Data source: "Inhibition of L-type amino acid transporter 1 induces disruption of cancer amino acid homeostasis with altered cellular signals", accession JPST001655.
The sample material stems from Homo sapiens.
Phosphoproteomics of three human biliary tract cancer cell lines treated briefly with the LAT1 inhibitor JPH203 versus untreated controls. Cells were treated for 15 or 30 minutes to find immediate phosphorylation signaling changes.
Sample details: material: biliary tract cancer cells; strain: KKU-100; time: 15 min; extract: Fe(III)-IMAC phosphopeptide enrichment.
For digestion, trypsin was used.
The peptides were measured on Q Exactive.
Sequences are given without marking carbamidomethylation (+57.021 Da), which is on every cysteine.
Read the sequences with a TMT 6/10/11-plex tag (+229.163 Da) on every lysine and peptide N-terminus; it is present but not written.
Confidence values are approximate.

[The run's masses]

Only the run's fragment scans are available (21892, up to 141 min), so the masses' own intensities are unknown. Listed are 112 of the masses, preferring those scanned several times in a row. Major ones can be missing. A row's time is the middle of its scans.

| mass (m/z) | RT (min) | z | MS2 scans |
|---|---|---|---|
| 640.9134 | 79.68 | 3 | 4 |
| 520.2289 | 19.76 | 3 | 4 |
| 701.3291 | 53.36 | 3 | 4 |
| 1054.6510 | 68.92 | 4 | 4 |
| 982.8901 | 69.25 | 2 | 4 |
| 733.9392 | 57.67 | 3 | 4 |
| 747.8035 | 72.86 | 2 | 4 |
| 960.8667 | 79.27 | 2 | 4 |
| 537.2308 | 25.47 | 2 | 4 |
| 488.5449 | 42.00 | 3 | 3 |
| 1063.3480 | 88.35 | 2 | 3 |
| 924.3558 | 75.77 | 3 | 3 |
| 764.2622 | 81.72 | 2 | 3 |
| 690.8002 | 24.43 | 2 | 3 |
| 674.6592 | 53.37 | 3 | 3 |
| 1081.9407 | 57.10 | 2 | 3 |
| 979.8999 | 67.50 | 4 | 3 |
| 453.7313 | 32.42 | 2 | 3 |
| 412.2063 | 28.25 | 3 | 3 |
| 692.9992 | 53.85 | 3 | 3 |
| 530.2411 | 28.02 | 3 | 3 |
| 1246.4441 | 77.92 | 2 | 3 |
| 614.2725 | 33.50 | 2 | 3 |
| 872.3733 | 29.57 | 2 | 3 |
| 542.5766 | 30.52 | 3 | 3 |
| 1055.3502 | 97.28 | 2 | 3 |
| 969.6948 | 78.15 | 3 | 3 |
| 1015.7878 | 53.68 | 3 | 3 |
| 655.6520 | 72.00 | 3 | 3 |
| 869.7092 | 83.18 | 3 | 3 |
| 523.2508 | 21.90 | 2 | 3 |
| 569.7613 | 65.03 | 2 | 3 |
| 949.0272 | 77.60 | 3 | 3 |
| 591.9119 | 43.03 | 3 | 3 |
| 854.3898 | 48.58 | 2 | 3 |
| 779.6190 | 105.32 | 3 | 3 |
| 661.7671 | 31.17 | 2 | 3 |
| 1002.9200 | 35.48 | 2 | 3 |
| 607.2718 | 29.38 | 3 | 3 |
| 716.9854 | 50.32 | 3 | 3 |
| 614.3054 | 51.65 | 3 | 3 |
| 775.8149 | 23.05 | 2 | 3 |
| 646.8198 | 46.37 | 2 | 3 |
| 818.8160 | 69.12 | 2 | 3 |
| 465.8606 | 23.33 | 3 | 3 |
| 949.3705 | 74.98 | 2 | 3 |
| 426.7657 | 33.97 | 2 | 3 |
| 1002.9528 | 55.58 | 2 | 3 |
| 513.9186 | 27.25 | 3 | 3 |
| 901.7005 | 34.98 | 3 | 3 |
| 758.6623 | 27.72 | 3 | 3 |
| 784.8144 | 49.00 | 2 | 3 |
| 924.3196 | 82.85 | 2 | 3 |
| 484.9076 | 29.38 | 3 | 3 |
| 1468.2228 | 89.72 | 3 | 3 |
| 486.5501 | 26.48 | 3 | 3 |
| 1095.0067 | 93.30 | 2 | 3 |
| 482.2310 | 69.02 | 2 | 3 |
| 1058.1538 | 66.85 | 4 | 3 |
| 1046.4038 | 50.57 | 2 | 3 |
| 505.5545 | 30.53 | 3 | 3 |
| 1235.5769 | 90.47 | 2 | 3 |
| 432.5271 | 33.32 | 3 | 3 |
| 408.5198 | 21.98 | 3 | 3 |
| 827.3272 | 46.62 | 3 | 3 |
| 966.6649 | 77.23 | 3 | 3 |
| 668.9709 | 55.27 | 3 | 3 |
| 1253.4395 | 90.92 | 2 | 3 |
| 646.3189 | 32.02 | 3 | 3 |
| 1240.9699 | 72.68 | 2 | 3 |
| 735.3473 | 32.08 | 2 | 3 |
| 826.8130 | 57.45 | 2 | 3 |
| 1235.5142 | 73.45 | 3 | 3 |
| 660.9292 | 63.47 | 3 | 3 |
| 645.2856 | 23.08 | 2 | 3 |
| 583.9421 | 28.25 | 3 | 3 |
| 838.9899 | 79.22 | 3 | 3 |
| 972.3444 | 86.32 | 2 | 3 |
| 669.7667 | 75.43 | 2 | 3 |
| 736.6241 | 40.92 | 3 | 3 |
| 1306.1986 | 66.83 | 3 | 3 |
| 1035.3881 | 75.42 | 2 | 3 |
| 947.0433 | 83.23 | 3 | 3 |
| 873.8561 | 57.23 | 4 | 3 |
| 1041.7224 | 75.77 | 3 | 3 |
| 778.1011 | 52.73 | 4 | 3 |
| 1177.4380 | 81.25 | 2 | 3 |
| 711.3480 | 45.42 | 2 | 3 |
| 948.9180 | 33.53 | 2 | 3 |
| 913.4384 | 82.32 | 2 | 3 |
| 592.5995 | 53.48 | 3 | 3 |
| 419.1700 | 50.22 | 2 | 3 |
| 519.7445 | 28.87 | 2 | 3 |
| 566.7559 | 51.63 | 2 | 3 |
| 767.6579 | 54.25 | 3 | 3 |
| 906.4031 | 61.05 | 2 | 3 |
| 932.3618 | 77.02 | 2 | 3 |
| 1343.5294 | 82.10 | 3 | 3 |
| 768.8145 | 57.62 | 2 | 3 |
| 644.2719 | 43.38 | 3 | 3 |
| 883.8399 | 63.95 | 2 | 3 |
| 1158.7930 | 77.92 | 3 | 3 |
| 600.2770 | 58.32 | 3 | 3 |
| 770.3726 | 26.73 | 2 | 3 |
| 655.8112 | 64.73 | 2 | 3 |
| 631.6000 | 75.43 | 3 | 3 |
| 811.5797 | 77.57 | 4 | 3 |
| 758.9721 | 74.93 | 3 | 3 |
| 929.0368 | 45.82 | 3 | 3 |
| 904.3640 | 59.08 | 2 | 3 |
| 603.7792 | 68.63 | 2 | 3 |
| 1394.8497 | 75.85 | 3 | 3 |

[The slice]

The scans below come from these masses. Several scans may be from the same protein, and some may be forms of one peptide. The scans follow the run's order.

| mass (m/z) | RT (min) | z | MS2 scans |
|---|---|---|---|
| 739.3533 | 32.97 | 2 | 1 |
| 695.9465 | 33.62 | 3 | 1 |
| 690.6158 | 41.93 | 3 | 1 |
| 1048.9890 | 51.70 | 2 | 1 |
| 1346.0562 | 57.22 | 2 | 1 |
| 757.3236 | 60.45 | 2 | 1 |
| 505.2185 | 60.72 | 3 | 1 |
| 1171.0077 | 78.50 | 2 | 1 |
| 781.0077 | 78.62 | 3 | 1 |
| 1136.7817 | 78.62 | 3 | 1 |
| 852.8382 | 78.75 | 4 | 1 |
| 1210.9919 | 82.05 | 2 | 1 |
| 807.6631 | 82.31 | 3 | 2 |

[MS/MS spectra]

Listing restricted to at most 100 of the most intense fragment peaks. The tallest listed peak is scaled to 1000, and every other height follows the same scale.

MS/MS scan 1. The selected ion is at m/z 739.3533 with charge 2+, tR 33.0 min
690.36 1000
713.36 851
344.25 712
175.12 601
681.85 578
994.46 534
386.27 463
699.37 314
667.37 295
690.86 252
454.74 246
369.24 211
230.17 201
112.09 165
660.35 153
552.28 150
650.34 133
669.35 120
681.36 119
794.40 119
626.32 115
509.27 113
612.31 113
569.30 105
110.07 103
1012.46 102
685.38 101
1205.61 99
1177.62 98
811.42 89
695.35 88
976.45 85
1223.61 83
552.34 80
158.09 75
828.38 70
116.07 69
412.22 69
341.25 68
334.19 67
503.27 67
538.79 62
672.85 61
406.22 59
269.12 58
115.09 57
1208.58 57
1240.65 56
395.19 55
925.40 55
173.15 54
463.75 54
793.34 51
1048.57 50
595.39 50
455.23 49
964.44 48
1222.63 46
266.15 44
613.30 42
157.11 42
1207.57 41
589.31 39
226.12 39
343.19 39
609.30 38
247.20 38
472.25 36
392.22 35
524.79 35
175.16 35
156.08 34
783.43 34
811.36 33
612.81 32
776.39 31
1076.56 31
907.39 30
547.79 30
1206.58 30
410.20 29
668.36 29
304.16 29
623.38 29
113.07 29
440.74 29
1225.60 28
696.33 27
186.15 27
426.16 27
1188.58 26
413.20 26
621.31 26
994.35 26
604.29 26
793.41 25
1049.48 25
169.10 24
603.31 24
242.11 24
Identified fragments: 112.09 [imm. R-NH3], 157.11 [y1-H2O], 158.09 [y1-NH3], 169.10 [PA internal], 175.12 [y1], 230.17 [cleaved tag], 242.11 [SGP internal], 266.15 [PPA internal], 304.16 [y2], 386.27 [b1], 395.19 [PPAE internal], 406.22 [b6-H3PO4^2], 454.74 [b7-H3PO4^2], 455.23 [y4-NH3], 472.25 [y4], 503.27 [b8-H3PO4^2], 538.79 [b9-H3PO4^2], 552.28 [y5-NH3], 552.34 [b3-H3PO4], 569.30 [y5], 603.31 [b10-H3PO4^2], 609.30 [y6-NH3], 626.32 [y6], 667.37 [b4-H3PO4], 690.36 [parent-H3PO4^2], 695.35 [y7-H2O], 696.33 [y7-NH3], 713.36 [y7], 811.36 [y8-NH3], 811.42 [b6-H3PO4], 828.38 [y8], 994.46 [y10-H3PO4], 1076.56 [b9-H3PO4], 1205.61 [b10-H3PO4]
Best hit: RPS[Phospho]DSGPPAER
How sure: 99%

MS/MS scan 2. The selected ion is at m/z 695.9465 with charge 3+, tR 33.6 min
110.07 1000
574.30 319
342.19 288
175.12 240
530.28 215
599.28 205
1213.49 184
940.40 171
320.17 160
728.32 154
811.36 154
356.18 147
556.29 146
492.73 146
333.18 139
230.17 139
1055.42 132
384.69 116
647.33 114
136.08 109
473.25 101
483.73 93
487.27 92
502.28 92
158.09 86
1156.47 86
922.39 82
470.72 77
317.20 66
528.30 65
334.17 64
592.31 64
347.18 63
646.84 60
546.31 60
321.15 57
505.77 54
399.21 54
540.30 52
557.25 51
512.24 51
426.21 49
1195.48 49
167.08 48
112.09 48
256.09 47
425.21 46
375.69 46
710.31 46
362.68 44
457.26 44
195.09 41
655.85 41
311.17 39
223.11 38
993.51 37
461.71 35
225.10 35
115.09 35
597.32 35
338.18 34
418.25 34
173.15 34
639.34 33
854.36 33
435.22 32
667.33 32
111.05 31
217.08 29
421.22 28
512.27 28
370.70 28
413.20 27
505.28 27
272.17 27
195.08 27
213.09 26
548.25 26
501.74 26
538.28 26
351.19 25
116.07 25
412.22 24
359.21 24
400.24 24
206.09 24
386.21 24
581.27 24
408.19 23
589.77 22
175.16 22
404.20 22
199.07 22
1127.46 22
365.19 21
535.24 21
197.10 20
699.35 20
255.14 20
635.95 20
Identified fragments: 110.07 [imm. H], 112.09 [imm. R-NH3], 136.08 [imm. Y], 158.09 [y1-NH3], 175.12 [y1], 195.09 [HG internal], 197.10 [SH-CO internal], 199.07 [ES-H2O internal], 217.08 [ES internal], 225.10 [SH internal], 230.17 [cleaved tag], 317.20 [b1], 320.17 [y2-H2O], 321.15 [y2-NH3], 338.18 [y2], 356.18 [b5-H2O^2], 365.19 [b5^2], 384.69 [b6-H2O^2], 400.24 [b2-H2O], 408.19 [y3-NH3], 418.25 [b2], 425.21 [y3], 435.22 [b7-H3PO4^2], 487.27 [b3-H2O], 492.73 [b8-H3PO4^2], 505.28 [b3], 512.24 [y4], 557.25 [b9-H3PO4^2], 574.30 [b4-H2O], 581.27 [y5-H2O], 592.31 [b4], 599.28 [y5], 710.31 [y6-H2O], 728.32 [y6], 811.36 [y7-CH4SO], 940.40 [y8-CH4SO], 1055.42 [y9-CH4SO]
Best hit: STSSHGT[Phospho]DEM[Oxidation]ESSSYR
How sure: 50%
Competing matches: STSS[Phospho]HGTDEM[Oxidation]ESSSYR (prob. 40%); STS[Phospho]SHGTDEM[Oxidation]ESSSYR (prob. 5%)
The doubt is over which residue is modified.

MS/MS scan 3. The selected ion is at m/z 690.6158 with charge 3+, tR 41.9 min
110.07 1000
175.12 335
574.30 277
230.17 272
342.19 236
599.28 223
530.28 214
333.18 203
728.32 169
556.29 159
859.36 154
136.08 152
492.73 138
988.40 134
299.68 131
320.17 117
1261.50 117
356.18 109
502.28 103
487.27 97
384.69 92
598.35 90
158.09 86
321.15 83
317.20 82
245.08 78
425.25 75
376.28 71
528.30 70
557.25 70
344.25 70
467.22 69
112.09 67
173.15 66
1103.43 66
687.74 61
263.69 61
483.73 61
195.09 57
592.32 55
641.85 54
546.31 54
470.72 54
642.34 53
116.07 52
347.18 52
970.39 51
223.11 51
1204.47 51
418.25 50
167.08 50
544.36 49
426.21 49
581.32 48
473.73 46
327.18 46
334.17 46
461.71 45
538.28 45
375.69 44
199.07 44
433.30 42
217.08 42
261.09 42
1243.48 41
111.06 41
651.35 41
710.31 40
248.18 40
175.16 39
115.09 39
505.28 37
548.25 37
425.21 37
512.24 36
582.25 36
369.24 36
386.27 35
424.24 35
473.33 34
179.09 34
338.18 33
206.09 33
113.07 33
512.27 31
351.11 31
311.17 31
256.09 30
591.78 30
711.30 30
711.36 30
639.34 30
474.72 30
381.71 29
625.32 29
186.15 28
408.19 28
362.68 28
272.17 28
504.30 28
Identified fragments: 110.07 [imm. H], 112.09 [imm. R-NH3], 136.08 [imm. Y], 158.09 [y1-NH3], 175.12 [y1], 195.09 [HG internal], 199.07 [TD-H2O internal], 217.08 [TD internal], 230.17 [cleaved tag], 245.08 [DE internal], 261.09 [EM internal], 317.20 [b1], 321.15 [y2-NH3], 338.18 [y2], 356.18 [b5-H3PO4^2], 384.69 [b6-H3PO4^2], 408.19 [y3-NH3], 418.25 [b2], 425.21 [y3], 487.27 [b3-H2O], 492.73 [b8-H3PO4^2], 505.28 [b3], 512.24 [y4], 557.25 [b9-H3PO4^2], 574.30 [b4-H3PO4], 582.25 [y5-NH3], 599.28 [y5], 710.31 [y6-H2O], 711.30 [y6-NH3], 711.36 [b5-H3PO4], 728.32 [y6], 859.36 [y7], 970.39 [y8-H2O], 988.40 [y8], 1103.43 [y9], 1204.47 [y10], 1243.48 [y11-H2O], 1261.50 [y11]
Best hit: STSS[Phospho]HGTDEMESSSYR
How sure: 80%
Competing matches: STS[Phospho]SHGTDEMESSSYR (prob. 15%)
The doubt is over which residue is modified.

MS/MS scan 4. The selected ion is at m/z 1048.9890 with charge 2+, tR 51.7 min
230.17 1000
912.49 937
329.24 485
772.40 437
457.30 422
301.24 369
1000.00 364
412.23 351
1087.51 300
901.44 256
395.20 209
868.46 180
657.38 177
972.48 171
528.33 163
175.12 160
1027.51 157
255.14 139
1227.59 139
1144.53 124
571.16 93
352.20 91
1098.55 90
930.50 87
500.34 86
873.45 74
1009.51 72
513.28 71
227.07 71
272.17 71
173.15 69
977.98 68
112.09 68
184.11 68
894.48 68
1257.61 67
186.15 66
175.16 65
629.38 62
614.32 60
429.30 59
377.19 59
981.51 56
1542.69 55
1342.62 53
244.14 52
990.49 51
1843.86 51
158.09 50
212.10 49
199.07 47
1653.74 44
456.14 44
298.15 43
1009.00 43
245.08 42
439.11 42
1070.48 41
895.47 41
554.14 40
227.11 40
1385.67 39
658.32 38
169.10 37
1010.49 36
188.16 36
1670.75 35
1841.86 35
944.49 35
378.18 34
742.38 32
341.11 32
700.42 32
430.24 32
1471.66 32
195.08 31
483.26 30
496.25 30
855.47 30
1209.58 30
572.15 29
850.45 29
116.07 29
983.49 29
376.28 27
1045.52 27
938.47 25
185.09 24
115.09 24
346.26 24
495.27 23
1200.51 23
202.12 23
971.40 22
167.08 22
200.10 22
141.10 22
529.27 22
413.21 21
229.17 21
Identified fragments: 112.09 [imm. R-NH3], 141.10 [PA-CO internal], 158.09 [y1-NH3], 169.10 [PA internal], 175.12 [y1], 200.10 [QA internal], 227.07 [ED-H2O internal], 230.17 [cleaved tag], 244.14 [y2-H2O], 245.08 [ED internal], 301.24 [a1], 329.24 [b1], 412.23 [y4-H2O], 413.21 [y4-NH3], 429.30 [a2], 430.24 [y4], 457.30 [b2], 500.34 [a3], 513.28 [y5-H2O], 528.33 [b3], 614.32 [y6-H3PO4], 629.38 [a4], 657.38 [b4], 742.38 [y7-H3PO4], 772.40 [b5], 855.47 [y8-H3PO4], 873.45 [a6], 901.44 [b6], 912.49 [y9-H3PO4], 944.49 [a7], 972.48 [b7], 1000.00 [parent-H3PO4^2], 1027.51 [y10-H3PO4], 1070.48 [b8-NH3], 1087.51 [b8], 1098.55 [y11-H3PO4], 1144.53 [b9], 1227.59 [y12-H3PO4], 1257.61 [b10], 1342.62 [y13-H3PO4], 1385.67 [b11], 1471.66 [y14-H3PO4], 1542.69 [y15-H3PO4], 1670.75 [y16-H3PO4]
Best hit: VQAEDEAN[Deamidated]GLQT[Phospho]TPASR
How sure: 90%

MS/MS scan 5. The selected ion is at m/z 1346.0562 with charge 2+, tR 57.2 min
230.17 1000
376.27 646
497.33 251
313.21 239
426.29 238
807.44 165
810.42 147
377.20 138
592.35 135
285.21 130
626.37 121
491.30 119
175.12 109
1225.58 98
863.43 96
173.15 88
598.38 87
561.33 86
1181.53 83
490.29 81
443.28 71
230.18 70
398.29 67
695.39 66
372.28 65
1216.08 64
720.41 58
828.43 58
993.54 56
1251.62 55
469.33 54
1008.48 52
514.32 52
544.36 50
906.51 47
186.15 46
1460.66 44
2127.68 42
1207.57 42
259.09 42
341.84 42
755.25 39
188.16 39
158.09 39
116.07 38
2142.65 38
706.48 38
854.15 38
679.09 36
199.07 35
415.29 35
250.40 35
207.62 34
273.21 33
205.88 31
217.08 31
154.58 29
Identified fragments: 230.17 [cleaved tag], 376.27 [y1], 377.20 [b1], 426.29 [b2-CH4SO], 490.29 [b2], 491.30 [y2], 497.33 [b3-CH4SO], 561.33 [b3], 592.35 [y3], 626.37 [b4-CH4SO], 720.41 [y4], 807.44 [y5], 906.51 [y6], 993.54 [y7], 1251.62 [y9]
Best hit: M[Oxidation]LAES[Phospho]DES[Phospho]GDEESVSQTDK
How sure: 99%

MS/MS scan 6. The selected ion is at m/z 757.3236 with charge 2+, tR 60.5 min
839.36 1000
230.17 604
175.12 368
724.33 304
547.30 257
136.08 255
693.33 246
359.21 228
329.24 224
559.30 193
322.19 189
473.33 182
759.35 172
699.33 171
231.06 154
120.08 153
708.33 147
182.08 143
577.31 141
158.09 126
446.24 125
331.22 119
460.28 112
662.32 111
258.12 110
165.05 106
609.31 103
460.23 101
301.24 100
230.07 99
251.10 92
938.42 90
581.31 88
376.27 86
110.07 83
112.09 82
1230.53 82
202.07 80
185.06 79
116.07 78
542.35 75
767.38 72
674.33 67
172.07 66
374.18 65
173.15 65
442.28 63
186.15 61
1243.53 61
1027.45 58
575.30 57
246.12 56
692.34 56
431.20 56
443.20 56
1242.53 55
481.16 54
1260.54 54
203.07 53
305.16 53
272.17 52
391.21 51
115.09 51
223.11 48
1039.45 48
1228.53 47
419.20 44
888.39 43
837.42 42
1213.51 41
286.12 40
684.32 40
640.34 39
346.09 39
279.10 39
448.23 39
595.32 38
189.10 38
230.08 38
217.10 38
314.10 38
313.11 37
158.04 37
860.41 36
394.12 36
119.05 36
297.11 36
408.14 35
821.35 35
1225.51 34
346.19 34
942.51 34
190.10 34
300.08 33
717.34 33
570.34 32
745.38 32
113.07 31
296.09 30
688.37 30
Identified fragments: 112.09 [imm. R-NH3], 120.08 [imm. F], 136.08 [imm. Y], 158.09 [y1-NH3], 175.12 [y1], 230.17 [cleaved tag], 305.16 [y2-NH3], 322.19 [y2], 331.22 [a1], 359.21 [b1], 391.21 [y3-H3PO4], 394.12 [YDD internal], 446.24 [b2], 481.16 [SYDD internal], 577.31 [y5-H3PO4], 581.31 [a3], 609.31 [b3], 692.34 [y6-H3PO4], 708.33 [parent-H3PO4^2], 724.33 [b4], 821.35 [b5-H2O], 839.36 [b5], 938.42 [b6]
Best hit: ESYDDVSS[Phospho]FR
How sure: 90%
Competing matches: ESYDDVS[Phospho]SFR (prob. 5%)
The doubt is over which residue is modified.

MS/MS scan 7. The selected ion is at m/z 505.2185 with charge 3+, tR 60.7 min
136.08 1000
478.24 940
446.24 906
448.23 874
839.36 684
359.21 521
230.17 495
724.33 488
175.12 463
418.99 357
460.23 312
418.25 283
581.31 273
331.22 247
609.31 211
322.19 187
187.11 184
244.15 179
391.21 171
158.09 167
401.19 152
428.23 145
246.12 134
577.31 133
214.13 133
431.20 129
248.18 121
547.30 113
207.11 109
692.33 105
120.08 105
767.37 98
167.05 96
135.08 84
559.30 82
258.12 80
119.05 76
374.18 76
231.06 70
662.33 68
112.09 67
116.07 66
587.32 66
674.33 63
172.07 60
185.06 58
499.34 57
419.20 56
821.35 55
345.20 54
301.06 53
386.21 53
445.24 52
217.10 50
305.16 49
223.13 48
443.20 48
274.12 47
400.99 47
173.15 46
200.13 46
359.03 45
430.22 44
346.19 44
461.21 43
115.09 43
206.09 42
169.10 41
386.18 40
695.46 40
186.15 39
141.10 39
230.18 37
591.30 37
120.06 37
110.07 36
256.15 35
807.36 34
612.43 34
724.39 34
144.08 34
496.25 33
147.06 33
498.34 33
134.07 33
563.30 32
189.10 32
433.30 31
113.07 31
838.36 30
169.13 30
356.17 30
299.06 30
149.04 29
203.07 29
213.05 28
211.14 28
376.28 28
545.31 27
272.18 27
Same neutral mass as scan 6, in a different charge state and at about the same time. The peaks in common include scan 6's b1, b2, b3, b4, b5, y1 and y2.
Identified fragments: 112.09 [imm. R-NH3], 120.08 [imm. F], 136.08 [imm. Y], 158.09 [y1-NH3], 169.10 [VS-H2O internal], 175.12 [y1], 187.11 [VS internal], 203.07 [DD-CO internal], 230.17 [cleaved tag], 231.06 [DD internal], 305.16 [y2-NH3], 322.19 [y2], 331.22 [a1], 359.21 [b1], 391.21 [y3-H3PO4], 418.25 [a2], 428.23 [b2-H2O], 446.24 [b2], 478.24 [y4-H3PO4], 577.31 [y5-H3PO4], 581.31 [a3], 591.30 [b3-H2O], 609.31 [b3], 692.33 [y6-H3PO4], 724.33 [b4], 807.36 [y7-H3PO4], 821.35 [b5-H2O], 839.36 [b5]
Best hit: ESYDDVSS[Phospho]FR
How sure: 90%
Competing matches: ESYDDVS[Phospho]SFR (prob. 5%)
The doubt is over which residue is modified.

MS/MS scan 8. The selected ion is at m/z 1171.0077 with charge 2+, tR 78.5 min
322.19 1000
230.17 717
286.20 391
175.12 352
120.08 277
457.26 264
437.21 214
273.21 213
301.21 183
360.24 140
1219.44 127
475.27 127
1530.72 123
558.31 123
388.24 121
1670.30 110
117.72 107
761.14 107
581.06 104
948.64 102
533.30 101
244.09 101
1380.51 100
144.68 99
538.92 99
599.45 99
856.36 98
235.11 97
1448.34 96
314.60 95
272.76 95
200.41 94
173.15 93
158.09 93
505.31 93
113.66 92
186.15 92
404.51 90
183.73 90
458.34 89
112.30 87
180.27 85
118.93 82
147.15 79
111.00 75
Identified fragments: 120.08 [imm. F], 158.09 [y1-NH3], 175.12 [y1], 230.17 [cleaved tag], 273.21 [a1], 301.21 [b1], 322.19 [y2], 360.24 [a2], 388.24 [b2], 437.21 [y3], 457.26 [b3-H2O], 475.27 [b3], 558.31 [b4-H3PO4]
Best hit: ASST[Phospho]PSSETQEEFVDDFR
How sure: 60%
Competing matches: ASSTPS[Phospho]SETQEEFVDDFR (prob. 10%); ASSTPSS[Phospho]ETQEEFVDDFR (prob. 10%); ASSTPSSET[Phospho]QEEFVDDFR (prob. 5%)
The doubt is over which residue is modified.

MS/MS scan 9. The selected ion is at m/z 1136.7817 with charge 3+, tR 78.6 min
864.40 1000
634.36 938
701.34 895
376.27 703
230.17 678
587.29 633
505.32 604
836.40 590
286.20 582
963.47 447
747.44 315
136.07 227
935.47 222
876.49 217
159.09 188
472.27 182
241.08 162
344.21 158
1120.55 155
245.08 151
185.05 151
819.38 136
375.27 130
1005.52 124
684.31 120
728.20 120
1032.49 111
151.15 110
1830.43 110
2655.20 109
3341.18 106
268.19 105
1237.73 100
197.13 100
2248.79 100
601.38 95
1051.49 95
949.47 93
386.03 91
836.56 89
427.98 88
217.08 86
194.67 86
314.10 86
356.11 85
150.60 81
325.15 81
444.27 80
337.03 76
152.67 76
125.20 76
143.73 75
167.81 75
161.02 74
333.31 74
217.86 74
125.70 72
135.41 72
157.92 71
Identified fragments: 136.07 [imm. Y], 159.09 [imm. W], 217.08 [SE internal], 230.17 [cleaved tag], 245.08 [ED internal], 344.21 [b1], 376.27 [y1], 444.27 [a2], 472.27 [b2], 505.32 [y2], 587.29 [b3], 634.36 [y3], 684.31 [b4-NH3], 701.34 [b4], 747.44 [y4], 836.40 [a5], 864.40 [b5], 876.49 [y5], 935.47 [a6], 963.47 [b6], 1005.52 [y6], 1032.49 [b7-H3PO4], 1120.55 [y7]
Best hit: NQDNYVS[Phospho]WS[Phospho]DSEDDDEDEEIEEK
How sure: 40%
Competing matches: NQDNYVS[Phospho]WSDS[Phospho]EDDDEDEEIEEK (prob. 35%); NQDNYVSWS[Phospho]DS[Phospho]EDDDEDEEIEEK (prob. 20%)
The doubt is over which residue is modified.

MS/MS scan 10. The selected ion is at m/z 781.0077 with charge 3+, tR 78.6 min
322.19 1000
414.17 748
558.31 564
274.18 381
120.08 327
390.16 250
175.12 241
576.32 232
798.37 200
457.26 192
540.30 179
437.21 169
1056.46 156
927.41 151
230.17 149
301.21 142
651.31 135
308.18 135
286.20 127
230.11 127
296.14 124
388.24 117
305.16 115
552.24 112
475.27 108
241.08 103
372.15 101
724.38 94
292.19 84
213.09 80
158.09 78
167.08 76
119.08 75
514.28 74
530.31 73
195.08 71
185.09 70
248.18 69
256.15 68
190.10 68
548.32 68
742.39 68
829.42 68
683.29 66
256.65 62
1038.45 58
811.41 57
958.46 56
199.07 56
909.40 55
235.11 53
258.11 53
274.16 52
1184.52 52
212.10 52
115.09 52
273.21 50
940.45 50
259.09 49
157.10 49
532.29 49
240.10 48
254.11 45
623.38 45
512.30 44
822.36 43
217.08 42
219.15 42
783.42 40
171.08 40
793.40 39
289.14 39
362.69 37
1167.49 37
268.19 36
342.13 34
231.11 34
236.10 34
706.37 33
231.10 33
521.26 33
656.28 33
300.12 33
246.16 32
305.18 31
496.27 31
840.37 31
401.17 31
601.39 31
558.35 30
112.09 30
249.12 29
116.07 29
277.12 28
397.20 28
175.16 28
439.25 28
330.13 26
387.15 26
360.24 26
Identified fragments: 112.09 [imm. R-NH3], 120.08 [imm. F], 157.10 [PS-CO internal], 158.09 [y1-NH3], 167.08 [PS-H2O internal], 175.12 [y1], 185.09 [PS internal], 199.07 [SE-H2O internal], 212.10 [TQ-H2O internal], 213.09 [ET-H2O internal], 217.08 [SE internal], 230.11 [TQ internal], 230.17 [cleaved tag], 231.10 [ET internal], 240.10 [QE-H2O internal], 241.08 [EE-H2O internal], 249.12 [EF-CO internal], 258.11 [QE internal], 259.09 [EE internal], 273.21 [a1], 277.12 [EF internal], 301.21 [b1], 305.16 [y2-NH3], 322.19 [y2], 330.13 [VDD internal], 360.24 [a2], 387.15 [QEE internal], 388.24 [b2], 401.17 [PSSE internal], 437.21 [y3], 457.26 [b3-H2O], 475.27 [b3], 552.24 [y4], 558.31 [b4-H3PO4], 651.31 [y5], 656.28 [b4], 742.39 [b6-H3PO4], 798.37 [y6], 822.36 [b6-H2O], 829.42 [b7-H3PO4], 840.37 [b6], 958.46 [b8-H3PO4], 1167.49 [y9-NH3], 1184.52 [y9]
Best hit: ASST[Phospho]PSSETQEEFVDDFR
How sure: 55%
Competing matches: ASSTPS[Phospho]SETQEEFVDDFR (prob. 35%)
The doubt is over which residue is modified.

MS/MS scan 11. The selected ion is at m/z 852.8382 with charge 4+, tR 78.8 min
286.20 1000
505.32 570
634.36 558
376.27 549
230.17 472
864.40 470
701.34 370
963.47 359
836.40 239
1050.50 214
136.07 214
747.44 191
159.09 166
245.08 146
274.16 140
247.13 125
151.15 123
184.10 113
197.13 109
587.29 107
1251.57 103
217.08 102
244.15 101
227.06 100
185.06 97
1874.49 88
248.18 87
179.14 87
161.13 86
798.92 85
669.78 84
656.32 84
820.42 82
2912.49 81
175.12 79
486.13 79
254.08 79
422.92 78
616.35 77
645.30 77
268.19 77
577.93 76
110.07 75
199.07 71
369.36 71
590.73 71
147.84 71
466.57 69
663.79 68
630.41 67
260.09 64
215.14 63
Identified fragments: 136.07 [imm. Y], 159.09 [imm. W], 217.08 [ED-CO internal], 227.06 [ED-H2O internal], 230.17 [cleaved tag], 245.08 [ED internal], 376.27 [y1], 505.32 [y2], 587.29 [b3], 616.35 [y3-H2O], 634.36 [y3], 701.34 [b4], 747.44 [y4], 836.40 [a5], 864.40 [b5], 963.47 [b6], 1050.50 [b7]
Best hit: NQDNYVSWS[Phospho]DS[Phospho]EDDDEDEEIEEK
How sure: 85%

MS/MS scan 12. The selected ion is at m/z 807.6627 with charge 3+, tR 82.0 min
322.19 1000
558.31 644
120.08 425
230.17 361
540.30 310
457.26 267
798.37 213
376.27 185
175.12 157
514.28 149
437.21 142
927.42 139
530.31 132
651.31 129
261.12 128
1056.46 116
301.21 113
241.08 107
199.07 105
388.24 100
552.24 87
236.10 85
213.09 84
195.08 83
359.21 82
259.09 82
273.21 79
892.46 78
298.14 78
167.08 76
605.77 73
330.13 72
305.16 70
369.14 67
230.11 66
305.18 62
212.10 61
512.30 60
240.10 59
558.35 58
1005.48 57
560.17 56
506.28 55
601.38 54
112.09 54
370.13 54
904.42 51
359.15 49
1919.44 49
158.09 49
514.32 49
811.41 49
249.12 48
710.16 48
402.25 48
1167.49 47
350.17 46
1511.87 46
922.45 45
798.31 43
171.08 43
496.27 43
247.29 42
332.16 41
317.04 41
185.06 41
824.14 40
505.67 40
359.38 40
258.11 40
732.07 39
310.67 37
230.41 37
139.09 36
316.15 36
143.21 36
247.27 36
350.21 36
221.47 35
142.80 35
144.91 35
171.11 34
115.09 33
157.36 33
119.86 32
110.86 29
Identified fragments: 112.09 [imm. R-NH3], 120.08 [imm. F], 158.09 [y1-NH3], 175.12 [y1], 212.10 [TQ-H2O internal], 230.11 [TQ internal], 230.17 [cleaved tag], 240.10 [QE-H2O internal], 241.08 [EE-H2O internal], 258.11 [QE internal], 259.09 [EE internal], 273.21 [a1], 301.21 [b1], 305.16 [y2-NH3], 322.19 [y2], 330.13 [VDD internal], 359.15 [ETQ internal], 388.24 [b2], 437.21 [y3], 457.26 [b3-H2O], 552.24 [y4], 558.31 [b4-H3PO4], 651.31 [y5], 798.37 [y6], 927.42 [y7], 1056.46 [y8], 1167.49 [y9-NH3]
Best hit: ASST[Phospho]PSS[Phospho]ETQEEFVDDFR
How sure: 20%
Competing matches: ASST[Phospho]PSSET[Phospho]QEEFVDDFR (prob. 15%); ASST[Phospho]PS[Phospho]SETQEEFVDDFR (prob. 15%); ASS[Phospho]TPSS[Phospho]ETQEEFVDDFR (prob. 15%)
The doubt is over which residue is modified.

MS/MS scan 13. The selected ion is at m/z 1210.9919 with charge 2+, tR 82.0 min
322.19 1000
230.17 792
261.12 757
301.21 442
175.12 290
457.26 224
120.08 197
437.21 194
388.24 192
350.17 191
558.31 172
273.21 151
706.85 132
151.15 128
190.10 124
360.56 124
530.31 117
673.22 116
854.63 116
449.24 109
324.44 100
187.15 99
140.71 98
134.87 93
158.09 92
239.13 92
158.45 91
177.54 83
Identified fragments: 120.08 [imm. F], 158.09 [y1-NH3], 175.12 [y1], 230.17 [cleaved tag], 273.21 [a1], 301.21 [b1], 322.19 [y2], 388.24 [b2], 437.21 [y3], 457.26 [b3-H3PO4], 558.31 [b4-H3PO4]
Best hit: ASS[Phospho]TPSS[Phospho]ETQEEFVDDFR
How sure: 15%
Competing matches: ASST[Phospho]PSS[Phospho]ETQEEFVDDFR (prob. 15%); ASS[Phospho]TPS[Phospho]SETQEEFVDDFR (prob. 15%); ASS[Phospho]TPSSET[Phospho]QEEFVDDFR (prob. 15%)
The doubt is over which residue is modified.

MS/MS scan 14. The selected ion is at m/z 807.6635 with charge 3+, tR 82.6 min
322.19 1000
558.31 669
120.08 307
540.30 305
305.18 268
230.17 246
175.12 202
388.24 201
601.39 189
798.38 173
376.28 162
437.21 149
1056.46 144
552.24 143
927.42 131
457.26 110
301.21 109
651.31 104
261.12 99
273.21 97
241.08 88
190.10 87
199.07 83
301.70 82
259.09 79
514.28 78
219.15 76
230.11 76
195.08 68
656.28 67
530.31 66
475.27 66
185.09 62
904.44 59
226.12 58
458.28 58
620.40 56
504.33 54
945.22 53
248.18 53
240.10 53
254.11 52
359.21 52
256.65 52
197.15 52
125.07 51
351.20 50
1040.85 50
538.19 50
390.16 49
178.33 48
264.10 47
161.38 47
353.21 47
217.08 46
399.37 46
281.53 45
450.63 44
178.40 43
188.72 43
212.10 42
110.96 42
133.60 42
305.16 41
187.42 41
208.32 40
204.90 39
Identified fragments: 120.08 [imm. F], 175.12 [y1], 199.07 [SE-H2O internal], 212.10 [TQ-H2O internal], 217.08 [SE internal], 230.11 [TQ internal], 230.17 [cleaved tag], 241.08 [EE-H2O internal], 259.09 [EE internal], 273.21 [a1], 301.21 [b1], 305.16 [y2-NH3], 322.19 [y2], 388.24 [b2], 437.21 [y3], 457.26 [b3-H2O], 475.27 [b3], 552.24 [y4], 558.31 [b4-H3PO4], 651.31 [y5], 656.28 [b4], 798.38 [y6], 927.42 [y7], 1056.46 [y8]
Best hit: ASST[Phospho]PS[Phospho]SETQEEFVDDFR
How sure: 35%
Competing matches: ASST[Phospho]PSS[Phospho]ETQEEFVDDFR (prob. 30%); ASST[Phospho]PSSET[Phospho]QEEFVDDFR (prob. 25%)
The doubt is over which residue is modified.

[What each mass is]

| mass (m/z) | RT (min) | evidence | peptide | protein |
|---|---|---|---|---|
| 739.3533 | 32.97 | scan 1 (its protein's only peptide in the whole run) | RPS[Phospho]DSGPPAER | RTKN (rests on one peptide) |
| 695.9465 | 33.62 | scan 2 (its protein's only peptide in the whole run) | STSSHGT[Phospho]DEM[Oxidation]ESSSYR (site uncertain) | PHF6 (rests on one peptide) |
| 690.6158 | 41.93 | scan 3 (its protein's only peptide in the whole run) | STSS[Phospho]HGTDEMESSSYR (site uncertain) | PHF6 (rests on one peptide) |
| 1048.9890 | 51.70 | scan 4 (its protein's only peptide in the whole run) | VQAEDEAN[Deamidated]GLQT[Phospho]TPASR | CLIP1 (rests on one peptide) |
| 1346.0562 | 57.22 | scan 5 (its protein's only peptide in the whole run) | M[Oxidation]LAES[Phospho]DES[Phospho]GDEESVSQTDK | OSBP (rests on one peptide) |
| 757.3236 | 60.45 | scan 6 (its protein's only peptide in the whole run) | ESYDDVSS[Phospho]FR (site uncertain) | EBNA1BP2 (rests on one peptide) |
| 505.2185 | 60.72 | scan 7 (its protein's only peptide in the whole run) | ESYDDVSS[Phospho]FR (site uncertain) | EBNA1BP2 (rests on one peptide) |
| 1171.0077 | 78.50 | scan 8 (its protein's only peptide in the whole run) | ASST[Phospho]PSSETQEEFVDDFR (site uncertain) | CLIP1 (rests on one peptide) |
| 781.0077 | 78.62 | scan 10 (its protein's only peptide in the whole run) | ASST[Phospho]PSSETQEEFVDDFR (site uncertain) | CLIP1 (rests on one peptide) |
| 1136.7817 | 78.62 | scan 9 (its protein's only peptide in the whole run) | NQDNYVS[Phospho]WS[Phospho]DSEDDDEDEEIEEK (site uncertain) | DICER1 (rests on one peptide) |
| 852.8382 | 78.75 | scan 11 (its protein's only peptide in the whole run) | NQDNYVSWS[Phospho]DS[Phospho]EDDDEDEEIEEK | DICER1 (rests on one peptide) |
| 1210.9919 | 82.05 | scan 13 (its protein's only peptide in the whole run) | ASS[Phospho]TPSS[Phospho]ETQEEFVDDFR (only a guess) | CLIP1, if the peptide is right (rests on one peptide) |
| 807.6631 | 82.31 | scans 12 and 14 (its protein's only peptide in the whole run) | ASST[Phospho]PS[Phospho]SETQEEFVDDFR (site uncertain) | CLIP1 (rests on one peptide) |

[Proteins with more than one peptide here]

- Scans 4, 8, 10 and 14: 2 peptides of CAP-Gly domain-containing linker protein 1 (CLIP1, P30622). These scans cover residues 42-59 and 128-144 of its 1438 residues. Scans 12 and 13 may belong here too.